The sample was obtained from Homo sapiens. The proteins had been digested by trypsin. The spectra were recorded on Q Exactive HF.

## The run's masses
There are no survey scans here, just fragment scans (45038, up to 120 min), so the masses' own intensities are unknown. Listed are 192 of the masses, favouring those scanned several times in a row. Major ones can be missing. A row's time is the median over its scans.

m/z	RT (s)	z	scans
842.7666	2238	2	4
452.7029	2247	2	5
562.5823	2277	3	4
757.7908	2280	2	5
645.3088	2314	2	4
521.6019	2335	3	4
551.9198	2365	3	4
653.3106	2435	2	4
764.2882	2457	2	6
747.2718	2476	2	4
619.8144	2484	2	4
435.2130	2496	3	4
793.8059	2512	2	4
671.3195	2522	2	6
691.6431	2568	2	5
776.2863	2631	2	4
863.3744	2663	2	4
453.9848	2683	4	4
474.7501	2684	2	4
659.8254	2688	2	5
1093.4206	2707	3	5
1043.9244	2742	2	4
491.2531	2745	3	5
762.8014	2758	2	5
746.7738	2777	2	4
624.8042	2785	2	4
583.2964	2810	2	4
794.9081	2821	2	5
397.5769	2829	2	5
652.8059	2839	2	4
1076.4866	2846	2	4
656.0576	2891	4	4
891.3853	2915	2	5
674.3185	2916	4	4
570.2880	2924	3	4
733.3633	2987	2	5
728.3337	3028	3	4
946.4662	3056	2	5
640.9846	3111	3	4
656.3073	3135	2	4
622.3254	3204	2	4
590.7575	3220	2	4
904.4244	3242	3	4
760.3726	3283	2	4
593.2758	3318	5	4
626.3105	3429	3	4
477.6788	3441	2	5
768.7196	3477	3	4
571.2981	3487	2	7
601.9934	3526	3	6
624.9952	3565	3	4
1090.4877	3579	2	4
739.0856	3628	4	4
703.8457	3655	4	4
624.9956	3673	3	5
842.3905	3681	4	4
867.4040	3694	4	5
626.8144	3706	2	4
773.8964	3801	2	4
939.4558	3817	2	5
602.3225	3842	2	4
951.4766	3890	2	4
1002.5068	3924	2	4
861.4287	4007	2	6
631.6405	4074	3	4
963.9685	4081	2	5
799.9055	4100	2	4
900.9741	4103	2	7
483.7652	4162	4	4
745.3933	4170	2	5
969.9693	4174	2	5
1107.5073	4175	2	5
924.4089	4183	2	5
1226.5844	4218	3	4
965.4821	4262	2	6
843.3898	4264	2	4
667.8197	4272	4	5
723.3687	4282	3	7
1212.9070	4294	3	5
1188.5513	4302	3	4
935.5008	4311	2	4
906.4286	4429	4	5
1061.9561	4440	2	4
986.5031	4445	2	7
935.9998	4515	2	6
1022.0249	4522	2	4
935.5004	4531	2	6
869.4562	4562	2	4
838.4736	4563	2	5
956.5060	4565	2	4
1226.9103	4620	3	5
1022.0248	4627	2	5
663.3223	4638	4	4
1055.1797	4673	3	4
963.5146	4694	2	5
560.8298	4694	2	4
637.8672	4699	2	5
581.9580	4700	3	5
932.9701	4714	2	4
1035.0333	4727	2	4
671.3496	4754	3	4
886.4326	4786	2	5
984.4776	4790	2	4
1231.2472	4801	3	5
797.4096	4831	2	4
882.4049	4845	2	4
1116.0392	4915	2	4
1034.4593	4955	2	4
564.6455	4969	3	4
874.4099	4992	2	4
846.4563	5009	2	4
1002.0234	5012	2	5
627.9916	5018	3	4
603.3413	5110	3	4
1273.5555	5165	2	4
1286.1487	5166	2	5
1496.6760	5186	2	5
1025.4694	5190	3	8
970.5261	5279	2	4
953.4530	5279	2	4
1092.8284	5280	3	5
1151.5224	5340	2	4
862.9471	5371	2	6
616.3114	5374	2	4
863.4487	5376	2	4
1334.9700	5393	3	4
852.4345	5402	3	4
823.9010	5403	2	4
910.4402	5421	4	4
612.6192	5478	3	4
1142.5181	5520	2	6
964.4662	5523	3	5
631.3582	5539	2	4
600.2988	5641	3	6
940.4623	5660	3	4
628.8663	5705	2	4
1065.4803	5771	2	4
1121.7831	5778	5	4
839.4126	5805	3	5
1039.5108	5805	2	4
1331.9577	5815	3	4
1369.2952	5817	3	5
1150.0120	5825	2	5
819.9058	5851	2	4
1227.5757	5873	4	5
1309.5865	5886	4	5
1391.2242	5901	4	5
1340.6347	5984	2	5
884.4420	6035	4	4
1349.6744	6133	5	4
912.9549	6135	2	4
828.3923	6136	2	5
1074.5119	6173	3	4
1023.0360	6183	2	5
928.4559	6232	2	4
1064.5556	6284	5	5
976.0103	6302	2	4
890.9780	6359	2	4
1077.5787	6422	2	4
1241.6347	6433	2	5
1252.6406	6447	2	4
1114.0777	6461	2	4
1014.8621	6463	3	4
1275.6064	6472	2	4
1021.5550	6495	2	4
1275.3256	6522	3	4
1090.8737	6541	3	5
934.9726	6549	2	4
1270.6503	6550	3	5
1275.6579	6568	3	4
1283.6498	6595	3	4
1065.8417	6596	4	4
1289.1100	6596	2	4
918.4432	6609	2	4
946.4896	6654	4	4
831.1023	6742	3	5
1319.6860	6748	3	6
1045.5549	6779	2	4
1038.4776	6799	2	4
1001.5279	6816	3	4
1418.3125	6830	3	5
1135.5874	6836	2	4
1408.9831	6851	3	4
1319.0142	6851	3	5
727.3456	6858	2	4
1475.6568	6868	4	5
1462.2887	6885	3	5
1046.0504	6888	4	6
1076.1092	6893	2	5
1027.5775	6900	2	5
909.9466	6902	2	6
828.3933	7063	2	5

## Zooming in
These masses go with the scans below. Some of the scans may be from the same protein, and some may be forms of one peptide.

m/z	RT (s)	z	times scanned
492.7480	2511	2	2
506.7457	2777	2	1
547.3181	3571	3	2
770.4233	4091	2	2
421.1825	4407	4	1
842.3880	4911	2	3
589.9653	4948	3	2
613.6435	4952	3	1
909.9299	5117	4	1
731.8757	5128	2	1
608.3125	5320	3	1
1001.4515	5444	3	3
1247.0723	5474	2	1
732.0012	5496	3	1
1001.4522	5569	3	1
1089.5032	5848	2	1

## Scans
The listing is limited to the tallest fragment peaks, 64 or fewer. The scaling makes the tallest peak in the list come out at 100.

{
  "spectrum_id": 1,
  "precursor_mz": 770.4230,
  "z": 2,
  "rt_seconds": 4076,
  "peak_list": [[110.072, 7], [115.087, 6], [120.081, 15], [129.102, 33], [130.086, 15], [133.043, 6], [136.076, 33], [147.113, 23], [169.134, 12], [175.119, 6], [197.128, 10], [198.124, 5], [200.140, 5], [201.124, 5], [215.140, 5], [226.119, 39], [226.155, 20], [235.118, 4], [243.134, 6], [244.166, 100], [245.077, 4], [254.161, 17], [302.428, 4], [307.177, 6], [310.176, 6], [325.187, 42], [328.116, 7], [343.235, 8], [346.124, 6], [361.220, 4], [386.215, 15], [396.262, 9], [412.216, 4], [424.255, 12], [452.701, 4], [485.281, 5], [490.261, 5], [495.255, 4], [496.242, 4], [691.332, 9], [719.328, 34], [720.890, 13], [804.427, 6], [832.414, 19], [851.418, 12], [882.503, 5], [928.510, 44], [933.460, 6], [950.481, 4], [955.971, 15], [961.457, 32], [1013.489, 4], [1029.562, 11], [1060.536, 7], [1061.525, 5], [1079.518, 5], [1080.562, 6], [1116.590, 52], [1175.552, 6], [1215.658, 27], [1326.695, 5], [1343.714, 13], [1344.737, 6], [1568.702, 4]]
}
Marked peaks: 175.119 -> y_1; 361.220 -> y_3; 490.261 -> y_4; 928.510 -> y_8; 1029.562 -> y_9; 1116.590 -> y_10; 1215.658 -> y_11; 1343.714 -> y_12; 720.890 -> y_13++; 197.128 -> b_2; 325.187 -> b_3; 424.255 -> b_4; 1326.695 -> y_12-NH3; 307.177 -> b_3-H2O; 169.134 -> a_2; 396.262 -> a_4
Suggested sequence: VPQVSTPT[Formyl]LVEVSR [strong, 85%]

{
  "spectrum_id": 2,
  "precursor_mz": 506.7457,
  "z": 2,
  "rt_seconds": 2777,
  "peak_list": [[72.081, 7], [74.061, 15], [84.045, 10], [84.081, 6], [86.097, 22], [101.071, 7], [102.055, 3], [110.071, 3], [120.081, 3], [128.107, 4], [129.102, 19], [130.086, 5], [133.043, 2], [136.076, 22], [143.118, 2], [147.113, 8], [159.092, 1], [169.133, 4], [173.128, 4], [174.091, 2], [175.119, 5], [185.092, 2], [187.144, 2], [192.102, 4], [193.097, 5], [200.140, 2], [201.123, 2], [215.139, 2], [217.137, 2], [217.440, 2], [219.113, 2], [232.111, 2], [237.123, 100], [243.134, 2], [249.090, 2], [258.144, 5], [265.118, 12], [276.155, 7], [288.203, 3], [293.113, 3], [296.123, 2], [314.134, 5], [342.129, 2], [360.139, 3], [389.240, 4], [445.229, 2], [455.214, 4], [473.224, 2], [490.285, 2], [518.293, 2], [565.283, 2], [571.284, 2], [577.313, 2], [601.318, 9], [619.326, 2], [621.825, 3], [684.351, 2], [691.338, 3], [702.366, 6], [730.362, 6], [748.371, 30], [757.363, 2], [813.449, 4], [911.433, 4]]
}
Marked peaks: 147.113 -> y_1; 276.155 -> y_2; 389.240 -> y_3; 490.285 -> y_4; 619.326 -> y_5; 748.371 -> y_6; 911.433 -> y_7; 265.118 -> b_2; 129.102 -> y_1-H2O; 130.086 -> y_1-NH3; 258.144 -> y_2-H2O; 601.318 -> y_5-H2O; 730.362 -> y_6-H2O; 74.061 -> a_1; 237.123 -> a_2; 187.144 -> int. TL-CO; 215.139 -> int. TL; 243.134 -> int. LE; 293.113 -> int. YE; 342.129 -> int. ET[Formyl]T-H2O; 360.139 -> int. ET[Formyl]T; 473.224 -> int. ET[Formyl]TL; 84.045 -> imm(E-H2O); 84.081 -> imm(K-NH3); 86.097 -> imm(L/I); 102.055 -> imm(E); 136.076 -> imm(Y)
Suggested sequence: TYET[Formyl]TLEK [strong, 85%] or TYETT[Formyl]LEK [very weak, 5%]
The peaks do not settle the modification site.

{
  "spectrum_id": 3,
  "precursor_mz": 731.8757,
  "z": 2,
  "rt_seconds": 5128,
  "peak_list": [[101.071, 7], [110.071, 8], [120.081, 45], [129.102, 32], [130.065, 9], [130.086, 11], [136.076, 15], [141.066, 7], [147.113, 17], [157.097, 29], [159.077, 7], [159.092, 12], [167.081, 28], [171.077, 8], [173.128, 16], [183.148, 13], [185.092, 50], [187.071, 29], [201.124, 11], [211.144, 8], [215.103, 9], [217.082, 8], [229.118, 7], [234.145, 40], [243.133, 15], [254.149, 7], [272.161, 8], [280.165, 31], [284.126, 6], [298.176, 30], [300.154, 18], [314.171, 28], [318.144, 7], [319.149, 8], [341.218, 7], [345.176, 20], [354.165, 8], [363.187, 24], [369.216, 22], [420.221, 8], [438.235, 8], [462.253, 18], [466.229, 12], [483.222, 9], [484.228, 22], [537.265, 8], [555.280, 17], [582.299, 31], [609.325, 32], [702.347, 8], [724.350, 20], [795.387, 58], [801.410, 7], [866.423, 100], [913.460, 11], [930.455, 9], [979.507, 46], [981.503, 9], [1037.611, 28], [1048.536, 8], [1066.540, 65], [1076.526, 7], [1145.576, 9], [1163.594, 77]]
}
Marked peaks: 147.113 -> y_1; 234.145 -> y_2; 363.187 -> y_3; 462.253 -> y_4; 609.325 -> y_5; 724.350 -> y_6; 795.387 -> y_7; 866.423 -> y_8; 979.507 -> y_9; 1066.540 -> y_10; 1163.594 -> y_11; 582.299 -> y_11++; 187.071 -> b_2; 300.154 -> b_3; 129.102 -> y_1-H2O; 130.086 -> y_1-NH3; 345.176 -> y_3-H2O; 1048.536 -> y_10-H2O; 1145.576 -> y_11-H2O; 466.229 -> b_5-H2O; 159.077 -> a_2; 272.161 -> a_3; 157.097 -> int. PS-CO; 167.081 -> int. PS-H2O; 173.128 -> int. SL-CO; 183.148 -> int. LP-CO; 185.092 -> int. PS; 201.124 -> int. SL; 211.144 -> int. LP; 217.082 -> int. ES; 229.118 -> int. DL; 280.165 -> int. LPS-H2O; 298.176 -> int. LPS; 555.280 -> int. PSLAAD; 120.081 -> imm(F)
Suggested sequence: ADLPSLAADFVESK [very strong, 99%]

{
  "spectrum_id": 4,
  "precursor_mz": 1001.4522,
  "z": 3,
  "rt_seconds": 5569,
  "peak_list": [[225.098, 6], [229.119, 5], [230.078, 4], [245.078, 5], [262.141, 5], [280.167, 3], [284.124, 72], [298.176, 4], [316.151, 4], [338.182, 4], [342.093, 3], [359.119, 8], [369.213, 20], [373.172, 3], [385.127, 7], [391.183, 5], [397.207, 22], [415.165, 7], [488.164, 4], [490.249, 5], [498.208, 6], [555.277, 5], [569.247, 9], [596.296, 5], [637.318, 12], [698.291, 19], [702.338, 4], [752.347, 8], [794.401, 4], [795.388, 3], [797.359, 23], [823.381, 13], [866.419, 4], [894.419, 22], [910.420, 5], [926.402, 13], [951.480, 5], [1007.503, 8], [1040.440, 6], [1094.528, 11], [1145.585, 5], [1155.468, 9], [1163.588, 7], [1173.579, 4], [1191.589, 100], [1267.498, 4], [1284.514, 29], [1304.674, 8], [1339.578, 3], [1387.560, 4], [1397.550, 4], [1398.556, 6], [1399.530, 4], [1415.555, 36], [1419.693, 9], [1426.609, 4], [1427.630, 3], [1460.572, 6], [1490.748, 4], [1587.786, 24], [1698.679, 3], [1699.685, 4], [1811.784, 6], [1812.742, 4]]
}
Marked peaks: 262.141 -> y_2; 391.183 -> y_3; 490.249 -> y_4; 637.318 -> y_5; 752.347 -> y_6; 823.381 -> y_7; 894.419 -> y_8; 1007.503 -> y_9; 1094.528 -> y_10; 1191.589 -> y_11; 596.296 -> y_11++; 1304.674 -> y_12; 1419.693 -> y_13; 1490.748 -> y_14; 1587.786 -> y_15; 794.401 -> y_15++; 225.098 -> b_2; 385.127 -> b_3; 498.208 -> b_4; 569.247 -> b_5; 698.291 -> b_6; 797.359 -> b_7; 926.402 -> b_8; 1040.440 -> b_9; 1155.468 -> b_10; 1284.514 -> b_11; 1415.555 -> b_12; 1698.679 -> b_15; 1811.784 -> b_16; 373.172 -> y_3-H2O; 1173.579 -> y_11-H2O; 1267.498 -> b_11-NH3; 1397.550 -> b_12-H2O; 1387.560 -> a_12; 229.119 -> int. EV; 230.078 -> int. ND; 245.078 -> int. DE; 280.167 -> int. LPS-H2O; 284.124 -> int. PAD; 298.176 -> int. LPS; 359.119 -> int. END; 369.213 -> int. PSLA; 397.207 -> int. PADL; 415.165 -> int. MPAD; 488.164 -> int. ENDE; 555.277 -> int. PSLAAD; 1398.556 -> b_12-H2O isotope; 1699.685 -> b_15 isotope
Suggested sequence: SHC[Carbamidomethyl]IAEVENDEMPADLPSLAADFVES[Formyl]K [strong, 90%]

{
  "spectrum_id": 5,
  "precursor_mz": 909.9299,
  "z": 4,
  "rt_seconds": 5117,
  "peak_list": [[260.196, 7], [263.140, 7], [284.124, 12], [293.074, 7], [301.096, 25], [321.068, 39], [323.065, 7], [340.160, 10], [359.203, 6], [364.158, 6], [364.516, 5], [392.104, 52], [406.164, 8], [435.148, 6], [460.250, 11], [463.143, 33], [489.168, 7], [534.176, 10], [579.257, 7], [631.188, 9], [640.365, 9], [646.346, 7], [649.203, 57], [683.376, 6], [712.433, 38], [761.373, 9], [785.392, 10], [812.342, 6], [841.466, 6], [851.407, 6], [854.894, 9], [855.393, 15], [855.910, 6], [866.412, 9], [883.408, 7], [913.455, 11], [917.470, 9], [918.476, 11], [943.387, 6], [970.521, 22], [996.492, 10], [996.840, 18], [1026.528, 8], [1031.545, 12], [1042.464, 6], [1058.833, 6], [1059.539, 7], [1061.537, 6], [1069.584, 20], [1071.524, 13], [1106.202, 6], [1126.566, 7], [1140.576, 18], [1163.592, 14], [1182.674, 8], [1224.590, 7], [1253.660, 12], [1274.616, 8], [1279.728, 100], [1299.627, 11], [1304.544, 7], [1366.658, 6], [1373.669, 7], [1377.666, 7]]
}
Marked peaks: 260.196 -> y_2; 712.433 -> y_6; 841.466 -> y_7; 970.521 -> y_8; 1069.584 -> y_9; 1182.674 -> y_10; 1279.728 -> y_11; 640.365 -> y_11++; 1377.666 -> y_22++; 996.840 -> y_24+++; 1058.833 -> y_26+++; 1106.202 -> y_28+++; 321.068 -> b_2; 392.104 -> b_3; 463.143 -> b_4; 534.176 -> b_5; 649.203 -> b_6; 631.188 -> b_6-H2O; 293.074 -> a_2; 435.148 -> a_4; 284.124 -> int. ADP; 340.160 -> int. PQN; 364.158 -> int. PHE
Suggested sequence: C[Carbamidomethyl]C[Carbamidomethyl]AAADPHEC[Carbamidomethyl]YAK[Carboxymethyl]VFDEFKPLVEEPQNLIK [very weak, 20%] or C[Carbamidomethyl]C[Carbamidomethyl]AAADPHEC[Carbamidomethyl]YAKVFDEFK[Carboxymethyl]PLVEEPQNLIK [very weak, 20%]
The peaks do not settle the modification site.

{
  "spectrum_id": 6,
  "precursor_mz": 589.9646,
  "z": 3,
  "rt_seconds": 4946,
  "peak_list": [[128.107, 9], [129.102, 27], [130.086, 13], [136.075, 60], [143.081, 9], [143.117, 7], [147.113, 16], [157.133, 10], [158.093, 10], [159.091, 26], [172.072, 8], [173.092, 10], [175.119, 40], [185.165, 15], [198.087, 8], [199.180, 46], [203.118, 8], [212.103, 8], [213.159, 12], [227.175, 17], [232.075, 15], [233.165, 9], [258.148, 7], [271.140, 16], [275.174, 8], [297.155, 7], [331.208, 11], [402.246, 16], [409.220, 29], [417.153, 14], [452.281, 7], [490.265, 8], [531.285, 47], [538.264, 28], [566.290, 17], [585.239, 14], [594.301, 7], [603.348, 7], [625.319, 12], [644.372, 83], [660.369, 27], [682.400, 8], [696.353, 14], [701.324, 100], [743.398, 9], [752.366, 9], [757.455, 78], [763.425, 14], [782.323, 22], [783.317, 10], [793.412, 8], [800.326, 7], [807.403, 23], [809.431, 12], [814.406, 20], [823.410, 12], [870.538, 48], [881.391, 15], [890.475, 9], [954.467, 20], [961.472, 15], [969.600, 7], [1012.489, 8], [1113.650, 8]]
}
Marked peaks: 175.119 -> y_1; 409.220 -> y_3; 538.264 -> y_4; 701.324 -> y_5; 814.406 -> y_6; 961.472 -> y_7; 490.265 -> b_4; 603.348 -> b_5; 660.369 -> b_6; 807.403 -> b_7; 954.467 -> b_8; 158.093 -> y_1-NH3; 890.475 -> b_8-CH4SO; 136.075 -> imm(Y)
Suggested sequence: KDVFLGM[Oxidation]FLYEYAR [very strong, 99%]

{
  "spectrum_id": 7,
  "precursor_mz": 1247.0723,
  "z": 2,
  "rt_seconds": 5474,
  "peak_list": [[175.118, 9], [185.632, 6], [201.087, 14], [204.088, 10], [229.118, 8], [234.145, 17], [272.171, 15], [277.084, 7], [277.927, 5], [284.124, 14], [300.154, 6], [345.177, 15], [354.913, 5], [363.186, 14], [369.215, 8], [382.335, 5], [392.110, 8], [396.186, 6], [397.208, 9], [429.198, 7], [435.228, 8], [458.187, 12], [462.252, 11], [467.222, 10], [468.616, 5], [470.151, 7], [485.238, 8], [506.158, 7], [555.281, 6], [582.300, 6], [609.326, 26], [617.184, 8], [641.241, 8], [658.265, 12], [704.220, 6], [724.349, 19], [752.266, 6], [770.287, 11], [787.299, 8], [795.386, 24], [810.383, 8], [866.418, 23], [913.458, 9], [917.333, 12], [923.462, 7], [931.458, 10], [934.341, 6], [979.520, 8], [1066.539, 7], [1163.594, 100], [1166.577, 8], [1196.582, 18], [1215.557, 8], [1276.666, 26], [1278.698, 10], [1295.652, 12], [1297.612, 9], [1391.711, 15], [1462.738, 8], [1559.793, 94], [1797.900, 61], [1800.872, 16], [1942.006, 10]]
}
Relative to scan 3, the neutral mass is about 1030.39 Da heavier. The peaks in common include that scan's y_5, y_6, y_7, y_8, y_9, y_10, y_11 and y_11++.
Marked peaks: 234.145 -> y_2; 363.186 -> y_3; 462.252 -> y_4; 609.326 -> y_5; 724.349 -> y_6; 795.386 -> y_7; 866.418 -> y_8; 979.520 -> y_9; 1066.539 -> y_10; 1163.594 -> y_11; 582.300 -> y_11++; 1276.666 -> y_12; 1391.711 -> y_13; 1462.738 -> y_14; 1559.793 -> y_15; 201.087 -> b_2; 300.154 -> b_3; 429.198 -> b_4; 658.265 -> b_6; 787.299 -> b_7; 934.341 -> b_8; 345.177 -> y_3-H2O; 641.241 -> b_6-NH3; 770.287 -> b_7-NH3; 229.118 -> int. EV; 277.084 -> int. EM[Oxidation]; 284.124 -> int. PAD; 369.215 -> int. PSLA; 392.110 -> int. DEM[Oxidation]; 397.208 -> int. PADL; 458.187 -> int. VEND; 506.158 -> int. NDEM[Oxidation]
Suggested sequence: AEVENDEM[Oxidation]PADLPSLAADFVESK [very strong, 99%]

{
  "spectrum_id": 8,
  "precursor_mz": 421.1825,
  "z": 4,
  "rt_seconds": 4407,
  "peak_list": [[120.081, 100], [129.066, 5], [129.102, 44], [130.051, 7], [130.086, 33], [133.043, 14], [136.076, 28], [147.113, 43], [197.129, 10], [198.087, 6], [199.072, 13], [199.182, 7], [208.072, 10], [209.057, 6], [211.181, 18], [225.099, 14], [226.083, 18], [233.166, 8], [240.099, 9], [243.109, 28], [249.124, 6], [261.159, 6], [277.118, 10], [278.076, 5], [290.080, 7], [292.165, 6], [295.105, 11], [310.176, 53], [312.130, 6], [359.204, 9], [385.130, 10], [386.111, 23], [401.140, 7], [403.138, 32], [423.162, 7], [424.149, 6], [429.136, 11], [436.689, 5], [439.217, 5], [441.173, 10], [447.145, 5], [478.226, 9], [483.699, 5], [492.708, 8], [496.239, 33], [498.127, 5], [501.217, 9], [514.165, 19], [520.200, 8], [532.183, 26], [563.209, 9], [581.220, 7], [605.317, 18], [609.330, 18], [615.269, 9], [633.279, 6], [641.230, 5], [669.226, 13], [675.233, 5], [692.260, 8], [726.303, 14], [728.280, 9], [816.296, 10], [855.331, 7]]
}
Marked peaks: 147.113 -> y_1; 310.176 -> y_2; 439.217 -> y_3; 496.239 -> y_4; 609.330 -> y_5; 243.109 -> b_2; 403.138 -> b_3; 669.226 -> b_5; 816.296 -> b_6; 129.102 -> y_1-H2O; 130.086 -> y_1-NH3; 292.165 -> y_2-H2O; 478.226 -> y_4-H2O; 225.099 -> b_2-H2O; 226.083 -> b_2-NH3; 385.130 -> b_3-H2O; 386.111 -> b_3-NH3; 641.230 -> a_5; 233.166 -> int. LF-CO; 249.124 -> int. FE-CO; 261.159 -> int. LF; 277.118 -> int. FE; 120.081 -> imm(F); 133.043 -> imm(C(cam)); 136.076 -> imm(Y)
Suggested sequence: QNC[Carbamidomethyl]ELFEQLGEYK plus an aluminium ion in place of three protons (+23.958 Da), site not determined [strong, 90%]

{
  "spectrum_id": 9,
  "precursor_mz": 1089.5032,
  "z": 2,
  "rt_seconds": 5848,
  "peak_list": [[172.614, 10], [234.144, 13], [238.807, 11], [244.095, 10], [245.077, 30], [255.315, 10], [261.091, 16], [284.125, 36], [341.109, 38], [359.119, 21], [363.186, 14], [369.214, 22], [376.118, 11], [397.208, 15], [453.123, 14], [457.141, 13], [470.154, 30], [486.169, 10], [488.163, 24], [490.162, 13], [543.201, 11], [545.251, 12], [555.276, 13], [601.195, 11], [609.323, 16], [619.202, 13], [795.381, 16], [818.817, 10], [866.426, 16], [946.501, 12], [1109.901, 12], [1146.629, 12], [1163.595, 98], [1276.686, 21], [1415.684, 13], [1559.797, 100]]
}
Against scan 3, the neutral mass is about 715.25 Da heavier. The peaks in common include that scan's y_2, y_3, y_5, y_7, y_8 and y_11.
Marked peaks: 234.144 -> y_2; 363.186 -> y_3; 609.323 -> y_5; 795.381 -> y_7; 866.426 -> y_8; 1163.595 -> y_11; 1276.686 -> y_12; 1559.797 -> y_15; 244.095 -> b_2; 359.119 -> b_3; 488.163 -> b_4; 619.202 -> b_5; 341.109 -> b_3-H2O; 470.154 -> b_4-H2O; 601.195 -> b_5-H2O; 245.077 -> int. DE; 261.091 -> int. EM; 284.125 -> int. PAD; 369.214 -> int. PSLA; 376.118 -> int. DEM; 397.208 -> int. PADL; 490.162 -> int. NDEM; 555.276 -> int. PSLAAD
Suggested sequence: ENDEMPADLPSLAADFVESK [very strong, 99%]

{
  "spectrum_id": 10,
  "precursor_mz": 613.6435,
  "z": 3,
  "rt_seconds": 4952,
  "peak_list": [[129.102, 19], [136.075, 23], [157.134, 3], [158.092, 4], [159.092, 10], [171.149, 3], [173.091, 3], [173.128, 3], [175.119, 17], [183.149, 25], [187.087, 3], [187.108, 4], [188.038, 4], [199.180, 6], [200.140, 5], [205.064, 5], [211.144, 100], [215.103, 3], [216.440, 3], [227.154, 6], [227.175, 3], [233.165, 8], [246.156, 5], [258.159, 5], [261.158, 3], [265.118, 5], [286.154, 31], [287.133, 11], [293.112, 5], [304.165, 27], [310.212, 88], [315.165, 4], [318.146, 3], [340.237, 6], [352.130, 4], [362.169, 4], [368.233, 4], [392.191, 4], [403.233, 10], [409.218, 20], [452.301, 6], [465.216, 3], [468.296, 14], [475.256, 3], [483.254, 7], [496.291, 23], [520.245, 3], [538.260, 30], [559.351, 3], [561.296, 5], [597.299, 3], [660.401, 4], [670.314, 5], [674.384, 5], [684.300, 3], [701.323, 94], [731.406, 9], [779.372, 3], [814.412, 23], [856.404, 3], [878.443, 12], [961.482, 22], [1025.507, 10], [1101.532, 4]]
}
Relative to scan 6, this peptide measures about 71.04 Da heavier. The peaks in common include scan 6's y_1, y_3, y_4, y_5, y_6 and y_7. Shifted by that mass: that scan's b_4 to 561.296 (b_5 here), b_5 to 674.384 (b_6 here), b_6 to 731.406 (b_7 here), b_7 to 878.443 (b_8 here), b_8 to 1025.507 (b_9 here).
Marked peaks: 175.119 -> y_1; 246.156 -> y_2; 409.218 -> y_3; 538.260 -> y_4; 701.323 -> y_5; 814.412 -> y_6; 961.482 -> y_7; 200.140 -> b_2; 315.165 -> b_3; 561.296 -> b_5; 674.384 -> b_6; 731.406 -> b_7; 878.443 -> b_8; 1025.507 -> b_9; 158.092 -> y_1-NH3; 392.191 -> y_3-NH3; 520.245 -> y_4-H2O; 684.300 -> y_5-NH3; 1101.532 -> y_9-CH4SO; 318.146 -> int. LGM[Oxidation]; 352.130 -> int. GM[Oxidation]F; 362.169 -> int. DVF; 465.216 -> int. FLGM[Oxidation]; 475.256 -> int. DVFL; 136.075 -> imm(Y)
Suggested sequence: AKDVFLGM[Oxidation]FLYEYAR [very strong, 99%]

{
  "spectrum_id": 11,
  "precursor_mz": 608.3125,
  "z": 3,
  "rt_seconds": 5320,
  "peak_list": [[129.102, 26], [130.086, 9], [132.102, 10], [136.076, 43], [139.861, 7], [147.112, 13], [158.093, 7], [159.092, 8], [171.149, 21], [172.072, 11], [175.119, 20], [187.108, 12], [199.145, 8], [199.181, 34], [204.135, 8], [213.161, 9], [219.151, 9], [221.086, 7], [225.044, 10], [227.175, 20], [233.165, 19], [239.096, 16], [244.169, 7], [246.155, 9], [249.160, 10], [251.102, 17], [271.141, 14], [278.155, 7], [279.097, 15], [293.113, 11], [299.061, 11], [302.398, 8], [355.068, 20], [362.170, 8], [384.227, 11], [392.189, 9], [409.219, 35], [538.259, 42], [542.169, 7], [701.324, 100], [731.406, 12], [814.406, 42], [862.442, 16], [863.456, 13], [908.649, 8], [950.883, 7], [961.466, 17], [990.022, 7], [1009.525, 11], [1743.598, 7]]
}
Relative to scan 10, this peptide measures about 15.99 Da lighter. Shared peaks include scan 10's b_7, y_1, y_2, y_3, y_4, y_5, y_6 and y_7. Moved by the same mass: scan 10's b_8 to 862.442, b_9 to 1009.525.
Marked peaks: 175.119 -> y_1; 246.155 -> y_2; 409.219 -> y_3; 538.259 -> y_4; 701.324 -> y_5; 814.406 -> y_6; 961.466 -> y_7; 731.406 -> b_7; 862.442 -> b_8; 1009.525 -> b_9; 158.093 -> y_1-NH3; 392.189 -> y_3-NH3; 293.113 -> int. YE; 362.170 -> int. DVF; 136.076 -> imm(Y)
Suggested sequence: AKDVFLGMFLYEYAR [very strong, 98%]

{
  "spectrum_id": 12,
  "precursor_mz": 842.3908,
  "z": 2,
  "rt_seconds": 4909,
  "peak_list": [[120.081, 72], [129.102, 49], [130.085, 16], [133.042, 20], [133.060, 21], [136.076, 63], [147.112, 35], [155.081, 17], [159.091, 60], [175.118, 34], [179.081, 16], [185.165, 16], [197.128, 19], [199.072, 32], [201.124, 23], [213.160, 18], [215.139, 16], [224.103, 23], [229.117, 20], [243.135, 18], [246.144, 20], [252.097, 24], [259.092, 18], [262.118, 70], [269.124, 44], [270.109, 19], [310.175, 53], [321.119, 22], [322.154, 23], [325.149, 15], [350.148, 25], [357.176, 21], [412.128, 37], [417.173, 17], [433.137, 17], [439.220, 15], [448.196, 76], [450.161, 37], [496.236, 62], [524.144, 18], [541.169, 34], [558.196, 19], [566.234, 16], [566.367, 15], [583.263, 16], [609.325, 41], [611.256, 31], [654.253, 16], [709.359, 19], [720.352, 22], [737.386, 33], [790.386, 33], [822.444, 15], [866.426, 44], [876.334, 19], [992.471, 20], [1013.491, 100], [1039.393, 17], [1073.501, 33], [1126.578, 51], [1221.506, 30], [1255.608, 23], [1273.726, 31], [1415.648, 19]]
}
Against scan 8, this peptide measures about 2.07 Da heavier. Recurring here: scan 8's y_1, y_2, y_3, y_4 and y_5.
Marked peaks: 147.112 -> y_1; 310.175 -> y_2; 439.220 -> y_3; 496.236 -> y_4; 609.325 -> y_5; 737.386 -> y_6; 866.426 -> y_7; 1013.491 -> y_8; 1126.578 -> y_9; 1255.608 -> y_10; 1415.648 -> y_11; 155.081 -> b_1; 269.124 -> b_2; 558.196 -> b_4; 129.102 -> y_1-H2O; 130.085 -> y_1-NH3; 720.352 -> y_6-NH3; 252.097 -> b_2-NH3; 412.128 -> b_3-NH3; 541.169 -> b_4-NH3; 654.253 -> b_5-NH3; 215.139 -> int. EL-CO; 243.135 -> int. EL; 120.081 -> imm(F); 133.042 -> imm(C(cam)); 136.076 -> imm(Y)
Suggested sequence: [Delta:H(2)C(2)]-QNC[Carbamidomethyl]ELFEQLGEYK [weak, 60%]

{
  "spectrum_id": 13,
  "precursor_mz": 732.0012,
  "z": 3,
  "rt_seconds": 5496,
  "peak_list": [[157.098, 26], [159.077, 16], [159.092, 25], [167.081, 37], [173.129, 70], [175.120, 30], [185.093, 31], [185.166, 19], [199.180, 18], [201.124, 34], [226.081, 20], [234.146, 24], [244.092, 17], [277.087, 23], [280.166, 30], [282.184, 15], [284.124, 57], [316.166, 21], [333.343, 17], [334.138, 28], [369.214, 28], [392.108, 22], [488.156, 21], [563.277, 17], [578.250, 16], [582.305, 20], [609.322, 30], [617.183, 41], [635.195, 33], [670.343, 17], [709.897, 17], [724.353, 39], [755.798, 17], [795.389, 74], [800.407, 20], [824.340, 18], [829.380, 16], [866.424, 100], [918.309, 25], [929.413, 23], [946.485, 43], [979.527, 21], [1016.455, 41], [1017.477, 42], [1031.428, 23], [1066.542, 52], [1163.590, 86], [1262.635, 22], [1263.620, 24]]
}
Against scan 9, this peptide measures about 15.99 Da heavier. Shared peaks include that scan's b_2, b_4, y_2, y_5, y_7, y_8 and y_11. Shifted by that mass: that scan's b_5 to 635.195.
Marked peaks: 234.146 -> y_2; 609.322 -> y_5; 724.353 -> y_6; 795.389 -> y_7; 866.424 -> y_8; 1066.542 -> y_10; 1163.590 -> y_11; 582.305 -> y_11++; 244.092 -> b_2; 488.156 -> b_4; 635.195 -> b_5; 918.309 -> b_8; 226.081 -> b_2-H2O; 617.183 -> b_5-H2O; 157.098 -> int. PS-CO; 167.081 -> int. PS-H2O; 173.129 -> int. SL-CO; 185.093 -> int. PS; 201.124 -> int. SL; 277.087 -> int. EM[Oxidation]; 284.124 -> int. PAD; 334.138 -> int. ADF; 369.214 -> int. PSLA; 392.108 -> int. DEM[Oxidation]
Suggested sequence: ENDEM[Oxidation]PADLPSLAADFVESK [very strong, 99%]

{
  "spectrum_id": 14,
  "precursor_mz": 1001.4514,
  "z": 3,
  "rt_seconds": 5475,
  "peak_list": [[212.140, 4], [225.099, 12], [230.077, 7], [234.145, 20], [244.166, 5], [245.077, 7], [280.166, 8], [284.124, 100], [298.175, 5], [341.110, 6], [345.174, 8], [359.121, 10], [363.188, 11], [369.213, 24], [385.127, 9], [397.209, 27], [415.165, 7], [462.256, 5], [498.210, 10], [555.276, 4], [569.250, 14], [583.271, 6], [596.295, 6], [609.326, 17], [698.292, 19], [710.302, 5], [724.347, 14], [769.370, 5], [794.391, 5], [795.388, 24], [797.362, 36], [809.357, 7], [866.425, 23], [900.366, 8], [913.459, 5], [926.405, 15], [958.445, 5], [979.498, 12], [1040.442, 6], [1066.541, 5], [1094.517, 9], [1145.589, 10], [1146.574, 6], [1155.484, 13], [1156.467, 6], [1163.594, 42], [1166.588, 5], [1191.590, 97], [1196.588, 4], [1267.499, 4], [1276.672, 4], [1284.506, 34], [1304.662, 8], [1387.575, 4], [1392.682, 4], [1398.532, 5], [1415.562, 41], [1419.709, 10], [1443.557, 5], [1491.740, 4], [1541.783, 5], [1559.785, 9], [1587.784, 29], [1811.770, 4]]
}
Marked peaks: no assignments
Suggested sequence: none found

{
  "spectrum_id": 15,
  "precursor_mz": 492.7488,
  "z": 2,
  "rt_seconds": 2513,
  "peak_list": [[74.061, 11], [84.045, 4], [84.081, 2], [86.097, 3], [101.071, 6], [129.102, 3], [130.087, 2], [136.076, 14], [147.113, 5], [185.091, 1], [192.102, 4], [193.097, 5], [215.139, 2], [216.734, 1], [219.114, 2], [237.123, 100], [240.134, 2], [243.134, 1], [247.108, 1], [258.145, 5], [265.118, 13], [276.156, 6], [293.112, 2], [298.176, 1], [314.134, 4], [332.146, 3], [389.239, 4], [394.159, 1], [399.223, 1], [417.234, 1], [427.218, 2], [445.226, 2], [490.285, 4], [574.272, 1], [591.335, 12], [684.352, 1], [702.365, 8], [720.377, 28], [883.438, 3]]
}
Compared with scan 2, this peptide measures about 27.99 Da lighter. The peaks in common include that scan's b_2, y_1, y_2, y_3 and y_4. Moved by the same mass: that scan's y_5 to 591.335, y_6 to 720.377, y_7 to 883.438.
Marked peaks: 147.113 -> y_1; 276.156 -> y_2; 389.239 -> y_3; 490.285 -> y_4; 591.335 -> y_5; 720.377 -> y_6; 883.438 -> y_7; 265.118 -> b_2; 394.159 -> b_3; 129.102 -> y_1-H2O; 130.087 -> y_1-NH3; 258.145 -> y_2-H2O; 702.365 -> y_6-H2O; 247.108 -> b_2-H2O; 74.061 -> a_1; 237.123 -> a_2; 215.139 -> int. TL; 243.134 -> int. LE; 293.112 -> int. YE; 314.134 -> int. ETT-H2O; 332.146 -> int. ETT; 445.226 -> int. ETTL; 84.045 -> imm(E-H2O); 84.081 -> imm(K-NH3); 86.097 -> imm(L/I); 136.076 -> imm(Y)
Suggested sequence: TYETTLEK [very strong, 99%]

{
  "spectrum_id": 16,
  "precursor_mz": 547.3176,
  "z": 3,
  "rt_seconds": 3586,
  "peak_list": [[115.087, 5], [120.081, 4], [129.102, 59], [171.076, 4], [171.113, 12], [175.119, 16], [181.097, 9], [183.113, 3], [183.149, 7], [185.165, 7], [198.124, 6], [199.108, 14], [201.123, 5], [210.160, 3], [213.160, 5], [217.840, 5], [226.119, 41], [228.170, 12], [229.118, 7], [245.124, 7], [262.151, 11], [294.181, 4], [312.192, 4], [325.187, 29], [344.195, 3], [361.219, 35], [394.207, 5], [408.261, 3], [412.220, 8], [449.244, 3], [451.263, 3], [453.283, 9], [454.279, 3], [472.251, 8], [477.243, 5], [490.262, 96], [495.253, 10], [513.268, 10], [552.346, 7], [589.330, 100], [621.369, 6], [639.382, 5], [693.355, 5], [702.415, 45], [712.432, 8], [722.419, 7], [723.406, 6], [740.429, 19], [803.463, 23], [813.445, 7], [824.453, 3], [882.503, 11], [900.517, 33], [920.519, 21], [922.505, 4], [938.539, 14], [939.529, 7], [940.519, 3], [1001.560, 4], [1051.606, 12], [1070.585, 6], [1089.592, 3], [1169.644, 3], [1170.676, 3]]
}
Relative to scan 1, the neutral mass is about 100.10 Da heavier. The peaks in common include that scan's y_1, y_3 and y_4.
Marked peaks: 175.119 -> y_1; 262.151 -> y_2; 361.219 -> y_3; 490.262 -> y_4; 589.330 -> y_5; 702.415 -> y_6; 803.463 -> y_7; 900.517 -> y_8; 1001.560 -> y_9; 228.170 -> b_2; 453.283 -> b_4; 552.346 -> b_5; 639.382 -> b_6; 740.429 -> b_7; 938.539 -> b_9; 1051.606 -> b_10; 245.124 -> y_2-NH3; 344.195 -> y_3-NH3; 472.251 -> y_4-H2O; 882.503 -> y_8-H2O; 1070.585 -> y_10-H2O; 1169.644 -> y_11-H2O; 210.160 -> b_2-H2O; 621.369 -> b_6-H2O; 722.419 -> b_7-H2O; 723.406 -> b_7-NH3; 920.519 -> b_9-H2O; 712.432 -> a_7; 171.113 -> int. TP-CO; 181.097 -> int. TP-H2O; 185.165 -> int. LV-CO; 198.124 -> int. PQ-CO; 199.108 -> int. TP; 201.123 -> int. VE-CO; 213.160 -> int. LV; 226.119 -> int. PQ; 229.118 -> int. VE; 294.181 -> int. PTL-H2O; 312.192 -> int. PTL; 325.187 -> int. VPQ; 412.220 -> int. PQVS; 513.268 -> int. PQVST
Suggested sequence: KVPQVSTPTLVEVSR [very strong, 99%]

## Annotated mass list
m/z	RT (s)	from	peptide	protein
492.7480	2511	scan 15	TYETTLEK	ALB
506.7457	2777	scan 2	TYET[Formyl]TLEK (site uncertain)	ALB
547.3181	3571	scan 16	KVPQVSTPTLVEVSR	ALB
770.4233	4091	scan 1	VPQVSTPT[Formyl]LVEVSR	ALB
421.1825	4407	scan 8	QNC[Carbamidomethyl]ELFEQLGEYK and an aluminium ion in place of three protons (+23.958 Da), position not fixed by the fragments	ALB
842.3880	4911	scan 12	[Delta:H(2)C(2)]-QNC[Carbamidomethyl]ELFEQLGEYK (uncertain)	ALB, if the peptide is right
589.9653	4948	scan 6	KDVFLGM[Oxidation]FLYEYAR	ALB
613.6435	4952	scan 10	AKDVFLGM[Oxidation]FLYEYAR	ALB
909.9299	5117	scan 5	C[Carbamidomethyl]C[Carbamidomethyl]AAADPHEC[Carbamidomethyl]YAK[Carboxymethyl]VFDEFKPLVEEPQNLIK (only a guess)	ALB, if the peptide is right
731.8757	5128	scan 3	ADLPSLAADFVESK	ALB
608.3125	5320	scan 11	AKDVFLGMFLYEYAR	ALB
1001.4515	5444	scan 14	not assigned	-
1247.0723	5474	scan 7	AEVENDEM[Oxidation]PADLPSLAADFVESK	ALB
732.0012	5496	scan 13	ENDEM[Oxidation]PADLPSLAADFVESK	ALB
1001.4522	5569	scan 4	SHC[Carbamidomethyl]IAEVENDEMPADLPSLAADFVES[Formyl]K	ALB
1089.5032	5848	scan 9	ENDEMPADLPSLAADFVESK	ALB

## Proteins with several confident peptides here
- Scans 1, 2, 3, 4, 6, 7, 8, 9, 10, 11, 13, 15 and 16: 10 peptides of Albumin (ALB, P02768). These scans cover residues 311-337, 346-360, 376-383, 414-426 and 438-452 of its 609 residues. Scans 5 and 12 may belong here too.